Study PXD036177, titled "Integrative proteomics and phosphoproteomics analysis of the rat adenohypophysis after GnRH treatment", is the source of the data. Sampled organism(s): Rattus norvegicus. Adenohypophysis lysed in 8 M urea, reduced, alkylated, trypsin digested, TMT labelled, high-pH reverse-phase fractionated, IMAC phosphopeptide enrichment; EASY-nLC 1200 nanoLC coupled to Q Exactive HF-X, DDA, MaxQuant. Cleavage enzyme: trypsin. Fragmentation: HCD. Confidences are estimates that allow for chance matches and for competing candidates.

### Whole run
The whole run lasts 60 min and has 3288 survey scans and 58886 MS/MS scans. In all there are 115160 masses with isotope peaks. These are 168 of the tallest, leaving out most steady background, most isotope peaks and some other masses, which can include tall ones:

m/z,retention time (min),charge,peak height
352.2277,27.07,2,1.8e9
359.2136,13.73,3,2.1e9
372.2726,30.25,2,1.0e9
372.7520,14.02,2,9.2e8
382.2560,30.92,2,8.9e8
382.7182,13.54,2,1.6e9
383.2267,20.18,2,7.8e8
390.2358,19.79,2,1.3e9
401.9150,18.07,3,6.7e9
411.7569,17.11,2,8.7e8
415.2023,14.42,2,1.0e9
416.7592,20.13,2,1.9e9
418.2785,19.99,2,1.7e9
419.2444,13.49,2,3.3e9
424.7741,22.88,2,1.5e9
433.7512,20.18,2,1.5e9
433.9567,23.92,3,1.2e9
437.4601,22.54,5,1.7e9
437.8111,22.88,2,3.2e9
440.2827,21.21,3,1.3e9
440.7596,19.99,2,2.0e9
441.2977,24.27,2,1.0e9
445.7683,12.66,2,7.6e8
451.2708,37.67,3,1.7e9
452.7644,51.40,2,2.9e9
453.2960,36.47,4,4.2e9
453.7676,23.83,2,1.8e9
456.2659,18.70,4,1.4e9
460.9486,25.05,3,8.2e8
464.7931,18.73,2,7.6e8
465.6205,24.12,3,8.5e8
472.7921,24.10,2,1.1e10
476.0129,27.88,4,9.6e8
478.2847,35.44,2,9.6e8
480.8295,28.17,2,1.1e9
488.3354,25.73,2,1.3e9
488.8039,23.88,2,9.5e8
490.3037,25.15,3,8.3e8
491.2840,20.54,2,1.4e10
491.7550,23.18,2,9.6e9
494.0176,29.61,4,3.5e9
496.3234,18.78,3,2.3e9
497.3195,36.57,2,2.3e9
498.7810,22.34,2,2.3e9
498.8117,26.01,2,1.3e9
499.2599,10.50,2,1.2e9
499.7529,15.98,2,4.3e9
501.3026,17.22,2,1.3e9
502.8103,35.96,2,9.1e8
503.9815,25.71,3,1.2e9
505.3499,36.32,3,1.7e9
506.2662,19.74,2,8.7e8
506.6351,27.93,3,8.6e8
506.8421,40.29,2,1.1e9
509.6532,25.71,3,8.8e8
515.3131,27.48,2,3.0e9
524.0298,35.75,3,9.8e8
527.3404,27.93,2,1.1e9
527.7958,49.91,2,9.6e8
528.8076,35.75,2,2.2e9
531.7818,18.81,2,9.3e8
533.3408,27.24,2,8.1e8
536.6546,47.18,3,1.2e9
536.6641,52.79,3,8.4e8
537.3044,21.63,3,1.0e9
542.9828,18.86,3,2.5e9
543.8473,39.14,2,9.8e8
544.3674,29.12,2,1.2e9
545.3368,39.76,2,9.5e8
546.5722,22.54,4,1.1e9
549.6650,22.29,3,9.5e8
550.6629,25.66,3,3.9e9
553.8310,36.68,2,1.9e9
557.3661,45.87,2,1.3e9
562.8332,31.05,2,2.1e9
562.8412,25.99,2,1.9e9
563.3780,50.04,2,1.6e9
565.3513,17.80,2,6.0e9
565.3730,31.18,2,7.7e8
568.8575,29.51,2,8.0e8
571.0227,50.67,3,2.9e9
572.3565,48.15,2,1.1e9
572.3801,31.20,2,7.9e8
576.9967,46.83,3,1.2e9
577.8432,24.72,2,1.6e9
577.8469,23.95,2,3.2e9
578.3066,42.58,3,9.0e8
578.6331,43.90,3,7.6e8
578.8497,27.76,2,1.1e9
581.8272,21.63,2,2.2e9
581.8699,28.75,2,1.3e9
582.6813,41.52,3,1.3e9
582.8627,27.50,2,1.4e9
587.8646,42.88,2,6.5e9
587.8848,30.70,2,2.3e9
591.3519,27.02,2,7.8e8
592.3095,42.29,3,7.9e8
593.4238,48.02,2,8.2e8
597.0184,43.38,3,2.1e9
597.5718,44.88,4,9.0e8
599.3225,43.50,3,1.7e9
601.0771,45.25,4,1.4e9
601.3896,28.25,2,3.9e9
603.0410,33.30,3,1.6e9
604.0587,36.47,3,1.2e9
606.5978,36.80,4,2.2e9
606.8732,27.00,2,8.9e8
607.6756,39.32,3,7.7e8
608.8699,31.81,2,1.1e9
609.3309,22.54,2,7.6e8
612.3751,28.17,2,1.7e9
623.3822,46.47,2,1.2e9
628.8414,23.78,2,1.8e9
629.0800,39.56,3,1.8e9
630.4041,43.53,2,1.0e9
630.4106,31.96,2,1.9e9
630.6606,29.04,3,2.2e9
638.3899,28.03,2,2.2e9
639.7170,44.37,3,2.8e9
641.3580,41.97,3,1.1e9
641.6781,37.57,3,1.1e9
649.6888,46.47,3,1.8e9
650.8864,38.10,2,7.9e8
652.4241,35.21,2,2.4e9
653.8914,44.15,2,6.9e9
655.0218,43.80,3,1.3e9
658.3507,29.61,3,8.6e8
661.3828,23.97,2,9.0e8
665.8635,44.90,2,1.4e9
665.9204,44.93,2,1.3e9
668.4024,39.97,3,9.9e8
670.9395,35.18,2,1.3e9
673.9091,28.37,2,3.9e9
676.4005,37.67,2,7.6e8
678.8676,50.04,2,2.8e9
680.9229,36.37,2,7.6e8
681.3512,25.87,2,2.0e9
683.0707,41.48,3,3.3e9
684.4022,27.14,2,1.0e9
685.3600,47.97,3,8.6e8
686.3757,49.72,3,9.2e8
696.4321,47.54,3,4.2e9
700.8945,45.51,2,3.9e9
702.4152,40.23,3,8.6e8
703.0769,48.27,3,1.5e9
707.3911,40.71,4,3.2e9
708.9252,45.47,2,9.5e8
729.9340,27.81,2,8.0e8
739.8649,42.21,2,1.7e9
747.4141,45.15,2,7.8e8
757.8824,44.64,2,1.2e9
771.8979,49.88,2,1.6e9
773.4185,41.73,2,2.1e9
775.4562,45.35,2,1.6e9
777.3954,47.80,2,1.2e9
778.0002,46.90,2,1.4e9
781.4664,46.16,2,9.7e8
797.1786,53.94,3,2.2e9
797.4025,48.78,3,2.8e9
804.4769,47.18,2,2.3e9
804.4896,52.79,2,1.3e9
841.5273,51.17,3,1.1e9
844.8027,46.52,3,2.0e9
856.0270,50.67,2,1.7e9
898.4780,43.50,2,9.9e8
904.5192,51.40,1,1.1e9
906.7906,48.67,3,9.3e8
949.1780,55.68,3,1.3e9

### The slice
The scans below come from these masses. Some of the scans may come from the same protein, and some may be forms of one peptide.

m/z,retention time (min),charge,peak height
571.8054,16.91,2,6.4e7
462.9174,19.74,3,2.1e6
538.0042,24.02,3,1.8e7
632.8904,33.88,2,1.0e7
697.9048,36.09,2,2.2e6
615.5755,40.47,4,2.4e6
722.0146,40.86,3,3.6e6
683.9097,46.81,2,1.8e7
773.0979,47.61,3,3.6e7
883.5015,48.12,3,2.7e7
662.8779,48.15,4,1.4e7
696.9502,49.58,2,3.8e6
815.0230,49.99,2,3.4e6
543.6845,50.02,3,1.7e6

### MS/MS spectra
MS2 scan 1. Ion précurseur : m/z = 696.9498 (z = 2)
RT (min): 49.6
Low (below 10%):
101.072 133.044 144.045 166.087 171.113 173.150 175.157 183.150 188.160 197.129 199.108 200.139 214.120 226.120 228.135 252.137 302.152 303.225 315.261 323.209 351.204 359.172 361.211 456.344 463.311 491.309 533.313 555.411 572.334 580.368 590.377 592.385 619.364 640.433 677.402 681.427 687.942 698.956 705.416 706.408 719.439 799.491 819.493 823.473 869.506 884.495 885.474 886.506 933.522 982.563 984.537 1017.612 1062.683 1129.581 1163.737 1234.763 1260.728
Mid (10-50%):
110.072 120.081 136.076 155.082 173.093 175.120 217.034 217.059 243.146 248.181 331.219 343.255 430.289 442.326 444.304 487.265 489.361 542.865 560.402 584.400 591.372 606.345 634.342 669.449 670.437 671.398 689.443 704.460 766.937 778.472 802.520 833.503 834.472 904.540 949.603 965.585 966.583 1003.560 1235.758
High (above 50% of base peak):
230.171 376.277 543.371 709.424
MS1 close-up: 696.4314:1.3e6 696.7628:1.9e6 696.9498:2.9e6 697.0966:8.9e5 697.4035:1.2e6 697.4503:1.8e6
Peak annotations: 376.28 [y1 +K(+229.16)], 489.36 [y2 +L], 560.40 [y3 +A], 689.44 [y4 +E], 802.52 [y5 +L], 949.60 [y6 +F], 1062.68 [y7 +L], 331.22 [b1 +(+229.16)-T], 444.30 [b2 +L], 591.37 [b3 +F], 704.46 [b4 +L], 833.50 [b5 +E], 904.54 [b6 +A], 1017.61 [b7 +L], 543.37 [y3-NH3], 303.23 [a1], 687.94 [parent-H2O(2+)], 120.08 [imm F], 230.17 [tag ion]
Peptide matches: {"(+229.16)-TLFLEALK(+229.16)": "confident, 99%"}
Protein: Diaphanous-related formin 2 (Diaph2, A0A8I5ZUN2)

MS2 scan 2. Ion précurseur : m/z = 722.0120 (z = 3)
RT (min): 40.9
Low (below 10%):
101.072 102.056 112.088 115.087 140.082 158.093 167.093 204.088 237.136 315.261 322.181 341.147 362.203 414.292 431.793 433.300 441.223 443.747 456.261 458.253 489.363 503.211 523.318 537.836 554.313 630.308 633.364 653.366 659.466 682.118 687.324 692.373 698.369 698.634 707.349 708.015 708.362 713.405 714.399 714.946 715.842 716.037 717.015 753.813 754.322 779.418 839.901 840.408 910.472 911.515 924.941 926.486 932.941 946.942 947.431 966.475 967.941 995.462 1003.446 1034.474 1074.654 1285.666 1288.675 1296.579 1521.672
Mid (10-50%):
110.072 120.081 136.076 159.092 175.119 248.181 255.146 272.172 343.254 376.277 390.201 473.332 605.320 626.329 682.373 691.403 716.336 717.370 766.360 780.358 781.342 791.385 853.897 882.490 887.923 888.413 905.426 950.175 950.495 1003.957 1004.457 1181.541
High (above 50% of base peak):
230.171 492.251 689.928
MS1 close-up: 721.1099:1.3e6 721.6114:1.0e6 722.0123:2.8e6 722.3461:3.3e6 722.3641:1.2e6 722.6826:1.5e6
Peak annotations: 175.12 [y1 +R], 272.17 [y2 +P], 458.25 [y3 +W], 605.32 [y4 +F], 791.39 [y6 +GE], 905.43 [y7 +N], 1034.47 [y8 +E], 1181.54 [y9 +F], 1296.58 [y10 +D], 1521.67 [y12 +PQ], 887.92 [y14(2+) +PR], 390.20 [b1 +(+229.16)-C(+57.02)], 322.18 [b3(2+) +PR], 492.25 [b6(2+) +PQD], 630.31 [b8(2+) +FE], 687.32 [b9(2+) +N], 715.84 [b10(2+) +G], 780.36 [b11(2+) +E], 853.90 [b12(2+) +F], 946.94 [b13(2+) +W], 995.46 [b14(2+) +P], 158.09 [y1-NH3], 255.15 [y2-NH3], 441.22 [y3-NH3], 888.41 [y7-NH3], 626.33 [b3-NH3], 966.48 [b6-NH3], 362.20 [a1], 716.34 [parent-NH3(3+)], 341.15 [int PQD], 101.07 [imm Q], 102.06 [imm E], 112.09 [imm R-NH3], 120.08 [imm F], 159.09 [imm W], 230.17 [tag ion]
Peptide matches: {"(+229.16)-C(+57.02)PRPQDFENGEFWPR": "confident, 99%"}
Protein: Complement C2 (Q7TP05)

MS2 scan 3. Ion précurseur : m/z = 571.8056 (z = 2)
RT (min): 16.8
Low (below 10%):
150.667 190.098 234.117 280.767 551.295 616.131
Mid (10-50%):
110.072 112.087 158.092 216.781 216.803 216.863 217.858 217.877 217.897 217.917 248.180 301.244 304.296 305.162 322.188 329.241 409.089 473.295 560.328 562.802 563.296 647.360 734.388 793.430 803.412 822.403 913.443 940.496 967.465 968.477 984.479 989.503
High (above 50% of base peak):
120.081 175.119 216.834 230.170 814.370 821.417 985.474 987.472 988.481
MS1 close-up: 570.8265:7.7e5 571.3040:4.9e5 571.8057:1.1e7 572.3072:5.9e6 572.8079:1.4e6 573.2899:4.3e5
Peak annotations: 175.12 [y1 +R], 322.19 [y2 +F], 814.37 [y8], 329.24 [b1 +(+229.16)-V], 473.30 [b3 +GS], 560.33 [b4 +S], 647.36 [b5 +S], 734.39 [b6 +S], 821.42 [b7 +S], 968.48 [b8 +F], 158.09 [y1-NH3], 305.16 [y2-NH3], 803.41 [b7-H2O], 301.24 [a1], 793.43 [a7], 940.50 [a8], 562.80 [parent-H2O(2+)], 563.30 [parent-NH3(2+)], 112.09 [imm R-NH3], 120.08 [imm F], 230.17 [tag ion]
Peptide matches: {"(+229.16)-VGSSSSSFR": "confident, 99%"}
Protein: Keratin, type II cytoskeletal 8 (Krt8, Q10758) (or a close relative)

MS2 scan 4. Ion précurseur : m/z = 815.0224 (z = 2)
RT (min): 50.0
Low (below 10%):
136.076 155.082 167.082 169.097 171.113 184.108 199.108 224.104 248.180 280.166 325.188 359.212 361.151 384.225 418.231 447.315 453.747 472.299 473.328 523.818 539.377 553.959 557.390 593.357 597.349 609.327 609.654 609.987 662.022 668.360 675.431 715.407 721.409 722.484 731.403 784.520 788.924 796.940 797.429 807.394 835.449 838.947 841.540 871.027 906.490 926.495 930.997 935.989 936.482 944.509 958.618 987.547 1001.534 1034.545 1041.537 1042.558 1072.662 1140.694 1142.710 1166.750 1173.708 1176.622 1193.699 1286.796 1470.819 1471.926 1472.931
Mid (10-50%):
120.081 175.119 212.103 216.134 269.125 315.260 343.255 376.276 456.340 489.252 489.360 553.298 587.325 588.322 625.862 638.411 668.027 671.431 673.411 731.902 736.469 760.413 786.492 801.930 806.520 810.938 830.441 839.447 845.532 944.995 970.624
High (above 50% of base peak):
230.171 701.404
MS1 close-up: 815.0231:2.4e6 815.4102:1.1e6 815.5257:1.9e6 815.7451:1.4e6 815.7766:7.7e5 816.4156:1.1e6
Peak annotations: 376.28 [y1 +K(+229.16)], 489.36 [y2 +I], 675.43 [y4 +GE], 845.53 [y6 +GL], 958.62 [y7 +L], 1072.66 [y8 +N], 1173.71 [y9 +T], 1286.80 [y10 +L], 343.26 [b1 +(+229.16)-L], 456.34 [b2 +L], 557.39 [b3 +T], 671.43 [b4 +N], 784.52 [b5 +L], 841.54 [b6 +G], 1140.69 [b9 +LGE], 539.38 [b3-H2O], 315.26 [a1], 806.52 [parent-NH3(2+)], 230.17 [tag ion]
Peptide matches: {"(+229.16)-LLTNLGLGEIK(+229.16)": "confident, 99%"}
Protein: Solute carrier family 39 member 10 (Slc39a10, D4A517)

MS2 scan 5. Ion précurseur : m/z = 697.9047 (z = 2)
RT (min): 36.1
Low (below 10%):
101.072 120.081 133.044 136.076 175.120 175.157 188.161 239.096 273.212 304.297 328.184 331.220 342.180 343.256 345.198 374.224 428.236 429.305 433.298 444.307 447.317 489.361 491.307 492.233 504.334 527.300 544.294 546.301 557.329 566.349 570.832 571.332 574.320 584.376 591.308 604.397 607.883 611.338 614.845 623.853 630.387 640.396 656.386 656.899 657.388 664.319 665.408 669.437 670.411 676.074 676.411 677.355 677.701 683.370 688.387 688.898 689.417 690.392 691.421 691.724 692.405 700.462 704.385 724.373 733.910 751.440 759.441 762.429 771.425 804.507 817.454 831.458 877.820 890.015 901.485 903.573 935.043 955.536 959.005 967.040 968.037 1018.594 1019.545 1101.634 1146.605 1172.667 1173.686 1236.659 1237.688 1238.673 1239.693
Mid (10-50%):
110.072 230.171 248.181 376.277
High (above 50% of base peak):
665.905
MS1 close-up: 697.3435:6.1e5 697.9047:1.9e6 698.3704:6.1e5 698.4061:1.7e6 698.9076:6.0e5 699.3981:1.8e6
Peak annotations: 376.28 [y1 +K(+229.16)], 491.31 [y2 +D], 604.40 [y3 +I], 691.42 [y4 +S], 804.51 [y5 +I], 903.57 [y6 +V], 1018.59 [y7 +D], 492.23 [b2 +(+229.16)-M(+15.99)D], 591.31 [b3 +V], 704.39 [b4 +I], 1019.55 [b7 +SID], 428.24 [b2-CH4SO], 527.30 [b3-CH4SO], 955.54 [b7-CH4SO], 665.91 [parent-CH4SO(2+)], 688.90 [parent-H2O(2+)], 230.17 [tag ion]
Peptide matches: {"(+229.16)-M(+15.99)DVISIDK(+229.16)": "fairly confident, 90%"}
Protein: Small ribosomal subunit protein eS4 (Rps4x, P62703)

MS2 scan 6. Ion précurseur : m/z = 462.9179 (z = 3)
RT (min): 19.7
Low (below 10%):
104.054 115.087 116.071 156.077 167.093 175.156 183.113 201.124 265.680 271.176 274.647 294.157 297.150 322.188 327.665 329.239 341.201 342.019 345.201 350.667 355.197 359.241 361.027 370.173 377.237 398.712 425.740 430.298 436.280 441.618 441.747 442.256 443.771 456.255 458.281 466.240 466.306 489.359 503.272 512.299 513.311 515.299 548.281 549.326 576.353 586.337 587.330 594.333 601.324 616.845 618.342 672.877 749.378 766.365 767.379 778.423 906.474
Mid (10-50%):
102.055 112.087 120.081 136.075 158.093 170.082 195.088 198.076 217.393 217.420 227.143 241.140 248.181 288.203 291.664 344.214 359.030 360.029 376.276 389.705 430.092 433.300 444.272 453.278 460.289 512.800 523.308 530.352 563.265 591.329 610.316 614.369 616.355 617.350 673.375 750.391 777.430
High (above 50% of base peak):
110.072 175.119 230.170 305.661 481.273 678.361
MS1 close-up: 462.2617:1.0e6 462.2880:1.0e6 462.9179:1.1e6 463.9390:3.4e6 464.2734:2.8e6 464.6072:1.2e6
Peak annotations: 175.12 [y1 +R], 288.20 [y2 +L], 359.24 [y3 +A], 460.29 [y4 +T], 591.33 [y5 +M], 678.36 [y6 +S], 777.43 [y7 +V], 906.47 [y8 +E], 344.21 [b1 +(+229.16)-N], 481.27 [b2 +H], 241.14 [b2(2+)], 610.32 [b3 +E], 305.66 [b3(2+)], 355.20 [b4(2+) +V], 398.71 [b5(2+) +S], 158.09 [y1-NH3], 271.18 [y2-NH3], 297.15 [b3-NH3(2+)], 389.71 [b5-H2O(2+)], 453.28 [a2], 102.06 [imm E], 104.05 [imm M], 110.07 [imm H], 112.09 [imm R-NH3], 230.17 [tag ion]
Peptide matches: {"(+229.16)-NHEVSMTALR": "confident, 99%"}
Protein: B-related factor 1 (Brf1, A6KBX3)

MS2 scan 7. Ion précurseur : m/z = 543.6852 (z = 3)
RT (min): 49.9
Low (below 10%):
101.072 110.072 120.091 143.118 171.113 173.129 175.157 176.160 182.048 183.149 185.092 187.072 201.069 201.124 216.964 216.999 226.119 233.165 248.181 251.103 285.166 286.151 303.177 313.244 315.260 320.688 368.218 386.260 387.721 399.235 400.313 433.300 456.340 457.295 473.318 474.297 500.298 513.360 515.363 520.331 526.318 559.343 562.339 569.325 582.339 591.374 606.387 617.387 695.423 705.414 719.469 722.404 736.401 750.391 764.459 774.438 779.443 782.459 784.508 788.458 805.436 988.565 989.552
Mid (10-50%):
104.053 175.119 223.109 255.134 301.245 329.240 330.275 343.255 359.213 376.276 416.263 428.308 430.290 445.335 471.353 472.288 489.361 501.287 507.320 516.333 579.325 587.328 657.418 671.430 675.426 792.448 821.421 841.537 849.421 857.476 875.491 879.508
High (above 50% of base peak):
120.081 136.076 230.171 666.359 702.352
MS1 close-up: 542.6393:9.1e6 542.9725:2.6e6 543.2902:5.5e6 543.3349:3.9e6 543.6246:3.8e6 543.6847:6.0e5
The same neutral mass as scan 4, at another charge and at about the same time. Shared peaks include scan 4's b1, b2, b4, b5, b6, y1, y2 and y4.
Peak annotations: 376.28 [y1 +K(+229.16)], 489.36 [y2 +I], 675.43 [y4 +GE], 343.26 [b1 +(+229.16)-L], 456.34 [b2 +L], 671.43 [b4 +TN], 784.51 [b5 +L], 841.54 [b6 +G], 471.35 [y2-H2O], 657.42 [y4-H2O], 315.26 [a1], 230.17 [tag ion]
Peptide matches: {"(+229.16)-LLTNLGLGEIK(+229.16)": "fairly confident, 90%"}
Protein: Solute carrier family 39 member 10 (Slc39a10, D4A517)

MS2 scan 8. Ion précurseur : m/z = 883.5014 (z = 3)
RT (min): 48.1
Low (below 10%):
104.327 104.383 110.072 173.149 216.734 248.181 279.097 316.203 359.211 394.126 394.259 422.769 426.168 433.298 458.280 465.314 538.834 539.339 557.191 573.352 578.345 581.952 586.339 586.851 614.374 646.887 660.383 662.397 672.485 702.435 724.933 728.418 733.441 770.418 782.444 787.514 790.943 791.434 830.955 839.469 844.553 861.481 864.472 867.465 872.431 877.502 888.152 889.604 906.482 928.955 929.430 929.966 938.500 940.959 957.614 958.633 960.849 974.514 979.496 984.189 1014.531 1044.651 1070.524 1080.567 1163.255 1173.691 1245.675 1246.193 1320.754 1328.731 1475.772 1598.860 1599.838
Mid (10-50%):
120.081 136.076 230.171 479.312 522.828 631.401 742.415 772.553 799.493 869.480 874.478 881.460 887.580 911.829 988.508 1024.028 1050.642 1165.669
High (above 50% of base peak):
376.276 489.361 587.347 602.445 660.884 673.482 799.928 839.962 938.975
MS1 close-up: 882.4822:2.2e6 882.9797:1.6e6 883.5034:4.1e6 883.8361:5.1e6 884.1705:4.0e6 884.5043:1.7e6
Peak annotations: 376.28 [y1 +K(+229.16)], 489.36 [y2 +I], 602.45 [y3 +L], 673.48 [y4 +A], 772.55 [y5 +V], 887.58 [y6 +D], 1050.64 [y7 +Y], 1165.67 [y8 +D], 1328.73 [y9 +Y], 787.51 [b3 +(+229.16)-K(+229.16)AE], 394.26 [b3(2+)], 422.77 [b4(2+) +G], 957.61 [b5 +I], 479.31 [b5(2+)], 1044.65 [b6 +S], 522.83 [b6(2+)], 1173.69 [b7 +E], 587.35 [b7(2+)], 1320.75 [b8 +F], 660.88 [b8(2+)], 742.42 [b9(2+) +Y], 1598.86 [b10 +D], 799.93 [b10(2+)], 881.46 [b11(2+) +Y], 938.98 [b12(2+) +D], 988.51 [b13(2+) +V], 1024.03 [b14(2+) +A], 1080.57 [b15(2+) +L], 578.35 [b7-H2O(2+)], 929.97 [b12-H2O(2+)], 979.50 [b13-H2O(2+)], 877.50 [parent-H2O(3+)], 279.10 [int YD], 394.13 [int DYD], 426.17 [int FYD], 557.19 [int YDYD], 120.08 [imm F], 136.08 [imm Y], 230.17 [tag ion]
Peptide matches: {"(+229.16)-K(+229.16)AEGISEFYDYDVALIK(+229.16)": "confident, 99%"}
Protein: Complement C2 (Q7TP05)

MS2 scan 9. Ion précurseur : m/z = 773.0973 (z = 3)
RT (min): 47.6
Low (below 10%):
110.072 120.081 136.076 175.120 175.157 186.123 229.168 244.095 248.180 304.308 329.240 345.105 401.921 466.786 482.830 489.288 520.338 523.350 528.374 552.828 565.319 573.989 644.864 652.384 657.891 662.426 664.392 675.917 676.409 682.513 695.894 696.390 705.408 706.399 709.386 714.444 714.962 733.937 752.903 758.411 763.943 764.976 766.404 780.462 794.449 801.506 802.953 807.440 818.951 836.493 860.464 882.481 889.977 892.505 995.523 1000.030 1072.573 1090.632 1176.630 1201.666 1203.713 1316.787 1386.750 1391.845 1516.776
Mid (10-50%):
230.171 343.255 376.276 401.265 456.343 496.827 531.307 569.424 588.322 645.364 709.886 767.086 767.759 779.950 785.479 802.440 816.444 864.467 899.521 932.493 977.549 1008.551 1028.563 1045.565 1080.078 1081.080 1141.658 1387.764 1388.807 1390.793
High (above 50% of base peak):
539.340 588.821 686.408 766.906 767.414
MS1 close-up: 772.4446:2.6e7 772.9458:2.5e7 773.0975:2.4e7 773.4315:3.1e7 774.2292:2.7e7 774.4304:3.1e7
Peak annotations: 376.28 [y1 +K(+229.16)], 539.34 [y2 +Y], 686.41 [y3 +F], 785.48 [y4 +V], 899.52 [y5 +N], 1028.56 [y6 +E], 1141.66 [y7 +L], 329.24 [b1 +(+229.16)-V], 401.27 [b3(2+) +K(+229.16)D], 466.79 [b4(2+) +M], 531.31 [b5(2+) +E], 1176.63 [b6 +D], 588.82 [b6(2+)], 645.36 [b7(2+) +L], 709.89 [b8(2+) +E], 766.91 [b9(2+) +N], 816.44 [b10(2+) +V], 889.98 [b11(2+) +F], 807.44 [b10-H2O(2+)], 767.09 [parent-H2O(3+)], 767.41 [parent-NH3(3+)], 244.10 [int EN], 120.08 [imm F], 136.08 [imm Y], 230.17 [tag ion]
Peptide matches: {"(+229.16)-VK(+229.16)DMEDLENVFYK(+229.16)": "confident, 99%"}
Protein: Complement C2 (Q7TP05)
Likely also present: (+229.16)-STFVLDEFK(+229.16)/2 at m/z 772.44, with 565.32 [b3], 652.38 [y3], 664.39 [b4], 892.51 [b6]

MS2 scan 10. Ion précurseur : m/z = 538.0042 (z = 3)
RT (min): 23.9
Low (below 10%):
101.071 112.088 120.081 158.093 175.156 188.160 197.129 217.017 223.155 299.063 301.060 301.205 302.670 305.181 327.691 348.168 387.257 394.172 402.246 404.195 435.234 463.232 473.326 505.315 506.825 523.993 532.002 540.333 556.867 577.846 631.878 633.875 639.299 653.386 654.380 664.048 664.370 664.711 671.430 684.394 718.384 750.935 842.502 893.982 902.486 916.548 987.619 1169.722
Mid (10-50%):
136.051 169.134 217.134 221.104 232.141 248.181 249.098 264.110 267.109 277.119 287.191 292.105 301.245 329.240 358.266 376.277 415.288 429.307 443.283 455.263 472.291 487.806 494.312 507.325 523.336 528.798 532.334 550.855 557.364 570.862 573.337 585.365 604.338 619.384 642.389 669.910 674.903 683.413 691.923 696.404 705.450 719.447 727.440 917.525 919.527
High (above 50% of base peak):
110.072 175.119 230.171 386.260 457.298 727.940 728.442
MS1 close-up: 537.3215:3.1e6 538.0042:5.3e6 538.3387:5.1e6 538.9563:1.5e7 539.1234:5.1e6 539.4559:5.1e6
Peak annotations: 175.12 [y1 +R], 472.29 [y4 +PTV], 1169.72 [y9], 585.37 [y9(2+)], 642.39 [y10(2+) +N], 329.24 [b1 +(+229.16)-V], 443.28 [b2 +N], 540.33 [b3 +P], 684.39 [b5 +SG], 570.86 [b7(2+) +VK(+229.16)], 619.38 [b8(2+) +P], 669.91 [b9(2+) +T], 719.45 [b10(2+) +V], 158.09 [y1-NH3], 455.26 [y4-NH3], 633.88 [y10-NH3(2+)], 301.25 [a1], 415.29 [a2], 532.00 [parent-H2O(3+)], 532.33 [parent-NH3(3+)], 112.09 [imm R-NH3], 230.17 [tag ion]
Peptide matches: {"(+229.16)-VNPSGVK(+229.16)PTVR": "confident, 99%"}
Protein: Kelch domain containing 4 (Klhdc4, D3ZU48)

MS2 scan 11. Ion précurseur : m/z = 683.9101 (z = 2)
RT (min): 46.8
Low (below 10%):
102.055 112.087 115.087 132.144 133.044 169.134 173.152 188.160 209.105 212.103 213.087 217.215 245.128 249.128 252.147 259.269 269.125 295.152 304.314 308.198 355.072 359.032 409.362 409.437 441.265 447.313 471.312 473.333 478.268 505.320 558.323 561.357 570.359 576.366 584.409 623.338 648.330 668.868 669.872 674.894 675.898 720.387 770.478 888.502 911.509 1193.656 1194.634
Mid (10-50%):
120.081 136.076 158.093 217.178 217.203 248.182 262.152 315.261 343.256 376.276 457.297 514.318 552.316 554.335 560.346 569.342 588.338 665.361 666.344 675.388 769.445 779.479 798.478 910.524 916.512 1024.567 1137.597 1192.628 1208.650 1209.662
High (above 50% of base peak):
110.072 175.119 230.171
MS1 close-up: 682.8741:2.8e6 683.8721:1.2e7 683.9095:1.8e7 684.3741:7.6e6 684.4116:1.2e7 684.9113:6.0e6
Peak annotations: 175.12 [y1 +R], 262.15 [y2 +S], 569.34 [y5 +PPI], 779.48 [y7 +PL], 910.52 [y8 +M], 1024.57 [y9 +N], 343.26 [b1 +(+229.16)-L], 457.30 [b2 +N], 588.34 [b3 +M], 798.48 [b5 +PL], 158.09 [y1-NH3], 245.13 [y2-NH3], 552.32 [y5-NH3], 315.26 [a1], 560.35 [a3], 770.48 [a5], 308.20 [int PLP], 112.09 [imm R-NH3], 230.17 [tag ion]
Peptide matches: {"(+229.16)-LNMPLPPISR": "confident, 99%"}
Protein: Dol-P-Glc:Glc(2)Man(9)GlcNAc(2)-PP-Dol alpha-1,2-glucosyltransferase (Alg10b, O88788)

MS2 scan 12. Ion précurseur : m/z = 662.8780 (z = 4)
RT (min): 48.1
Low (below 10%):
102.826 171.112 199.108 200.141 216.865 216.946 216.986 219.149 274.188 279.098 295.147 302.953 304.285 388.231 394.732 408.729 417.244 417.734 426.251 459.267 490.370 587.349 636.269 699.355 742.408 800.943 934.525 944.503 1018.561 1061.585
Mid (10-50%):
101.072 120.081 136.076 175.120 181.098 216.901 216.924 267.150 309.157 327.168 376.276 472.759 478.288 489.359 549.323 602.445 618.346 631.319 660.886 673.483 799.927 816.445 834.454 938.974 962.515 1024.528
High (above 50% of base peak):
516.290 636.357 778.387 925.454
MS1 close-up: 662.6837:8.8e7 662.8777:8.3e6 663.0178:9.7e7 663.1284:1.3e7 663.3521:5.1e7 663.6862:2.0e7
Same neutral mass as scan 8, at another charge and at about the same time. Recurring here: scan 8's b8(2+), b9(2+), b10(2+), b12(2+), y1, y2, y3 and y4.
Peak annotations: 376.28 [y1 +K(+229.16)], 489.36 [y2 +I], 602.45 [y3 +L], 673.48 [y4 +A], 587.35 [b7(2+)], 660.89 [b8(2+) +F], 742.41 [b9(2+) +Y], 799.93 [b10(2+) +D], 938.97 [b12(2+) +YD], 120.08 [imm F], 136.08 [imm Y]
Peptide matches: {"(+229.16)-K(+229.16)AEGISEFYDYDVALIK(+229.16)": "confident, 99%"}
Protein: Complement C2 (Q7TP05)

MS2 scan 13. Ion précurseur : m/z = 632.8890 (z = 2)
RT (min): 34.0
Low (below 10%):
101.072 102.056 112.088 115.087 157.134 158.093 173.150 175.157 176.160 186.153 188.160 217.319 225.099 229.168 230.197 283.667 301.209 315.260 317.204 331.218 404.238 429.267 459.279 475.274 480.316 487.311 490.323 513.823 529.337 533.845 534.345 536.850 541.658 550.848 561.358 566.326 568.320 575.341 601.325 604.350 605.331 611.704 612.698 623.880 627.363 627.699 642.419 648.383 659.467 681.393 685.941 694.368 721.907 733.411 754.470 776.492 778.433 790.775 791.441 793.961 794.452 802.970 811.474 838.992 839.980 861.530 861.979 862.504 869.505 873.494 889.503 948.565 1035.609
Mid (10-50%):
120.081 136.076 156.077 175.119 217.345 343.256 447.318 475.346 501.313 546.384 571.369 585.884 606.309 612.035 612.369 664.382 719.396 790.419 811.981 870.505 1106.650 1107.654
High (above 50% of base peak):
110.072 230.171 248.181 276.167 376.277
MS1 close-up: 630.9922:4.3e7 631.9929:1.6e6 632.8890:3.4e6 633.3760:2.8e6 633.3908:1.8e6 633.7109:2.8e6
Peak annotations: 376.28 [y1 +K(+229.16)], 475.35 [y2 +V], 546.38 [y3 +A], 659.47 [y4 +L], 861.53 [y6 +AM], 948.57 [y7 +S], 317.20 [b1 +(+229.16)-S], 404.24 [b2 +S], 475.27 [b3 +A], 606.31 [b4 +M], 719.40 [b5 +L], 889.50 [b7 +AV], 623.88 [parent-H2O(2+)], 230.17 [tag ion]
Peptide matches: {"(+229.16)-SSAMLAVK(+229.16)": "confident, 99%"}
Protein: Kelch domain containing 4 (Klhdc4, D3ZU48)

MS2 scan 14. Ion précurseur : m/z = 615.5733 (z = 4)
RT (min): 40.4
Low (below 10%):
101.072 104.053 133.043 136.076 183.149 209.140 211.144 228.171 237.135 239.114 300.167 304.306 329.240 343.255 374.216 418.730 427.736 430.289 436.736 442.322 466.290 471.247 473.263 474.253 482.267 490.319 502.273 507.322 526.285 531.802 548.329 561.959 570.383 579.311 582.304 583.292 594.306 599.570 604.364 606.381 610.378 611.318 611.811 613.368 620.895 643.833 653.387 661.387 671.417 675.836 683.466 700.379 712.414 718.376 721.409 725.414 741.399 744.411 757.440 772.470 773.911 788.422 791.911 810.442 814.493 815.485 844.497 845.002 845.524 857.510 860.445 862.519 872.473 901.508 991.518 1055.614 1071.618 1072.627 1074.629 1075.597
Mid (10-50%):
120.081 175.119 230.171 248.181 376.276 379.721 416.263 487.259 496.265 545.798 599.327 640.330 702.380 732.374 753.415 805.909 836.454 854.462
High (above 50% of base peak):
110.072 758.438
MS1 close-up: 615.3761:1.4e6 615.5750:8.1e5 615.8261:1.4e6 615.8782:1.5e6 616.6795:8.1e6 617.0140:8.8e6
Peak annotations: 175.12 [y1 +R], 374.22 [y3 +AQ], 502.27 [y4 +Q], 599.33 [y5 +P], 300.17 [y5(2+)], 712.41 [y6 +L], 611.32 [b8(2+)], 675.84 [b9(2+) +E], 732.37 [b10(2+) +I], 805.91 [b11(2+) +F], 583.29 [b12(3+) +H], 582.30 [y5-NH3], 599.57 [parent-CH4SO(4+)], 101.07 [imm Q], 104.05 [imm M], 110.07 [imm H], 120.08 [imm F], 136.08 [imm Y], 230.17 [tag ion]
Peptide matches: {"(+229.16)-ALREPYM(+15.99)DEIFHLPQAQR": "confident, 99%"}
Protein: Dol-P-Glc:Glc(2)Man(9)GlcNAc(2)-PP-Dol alpha-1,2-glucosyltransferase (Alg10b, O88788)

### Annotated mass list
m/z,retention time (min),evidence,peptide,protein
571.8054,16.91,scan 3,(+229.16)-VGSSSSSFR,Krt8 (or a close relative)
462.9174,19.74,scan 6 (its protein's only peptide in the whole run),(+229.16)-NHEVSMTALR,Brf1 (rests on one peptide)
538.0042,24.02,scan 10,(+229.16)-VNPSGVK(+229.16)PTVR,Klhdc4
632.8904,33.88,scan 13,(+229.16)-SSAMLAVK(+229.16),Klhdc4
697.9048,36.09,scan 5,(+229.16)-M(+15.99)DVISIDK(+229.16),Rps4x
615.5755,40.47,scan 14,(+229.16)-ALREPYM(+15.99)DEIFHLPQAQR,Alg10b
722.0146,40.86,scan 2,(+229.16)-C(+57.02)PRPQDFENGEFWPR,Complement C2 (Q7TP05)
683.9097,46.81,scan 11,(+229.16)-LNMPLPPISR,Alg10b
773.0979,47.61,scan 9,(+229.16)-VK(+229.16)DMEDLENVFYK(+229.16),Complement C2 (Q7TP05)
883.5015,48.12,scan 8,(+229.16)-K(+229.16)AEGISEFYDYDVALIK(+229.16),Complement C2 (Q7TP05)
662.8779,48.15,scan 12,(+229.16)-K(+229.16)AEGISEFYDYDVALIK(+229.16),Complement C2 (Q7TP05)
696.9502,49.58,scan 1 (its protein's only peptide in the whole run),(+229.16)-TLFLEALK(+229.16),Diaph2 (rests on one peptide)
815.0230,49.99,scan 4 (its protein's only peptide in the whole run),(+229.16)-LLTNLGLGEIK(+229.16),Slc39a10 (rests on one peptide)
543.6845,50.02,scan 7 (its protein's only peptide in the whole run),(+229.16)-LLTNLGLGEIK(+229.16),Slc39a10 (rests on one peptide)

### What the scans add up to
- Scans 2, 8, 9 and 12: 3 peptides of Complement C2 (Q7TP05). These scans cover residues 455-469, 807-819 and 917-933 of its 1116 residues.
- Scans 10 and 13: 2 peptides of Kelch domain containing 4 (Klhdc4, D3ZU48). These scans cover residues 375-385 and 522-529 of its 678 residues.
- Scans 11 and 14: 2 peptides of Dol-P-Glc:Glc(2)Man(9)GlcNAc(2)-PP-Dol alpha-1,2-glucosyltransferase (Alg10b, O88788). These scans cover residues 30-47 and 428-437 of its 474 residues.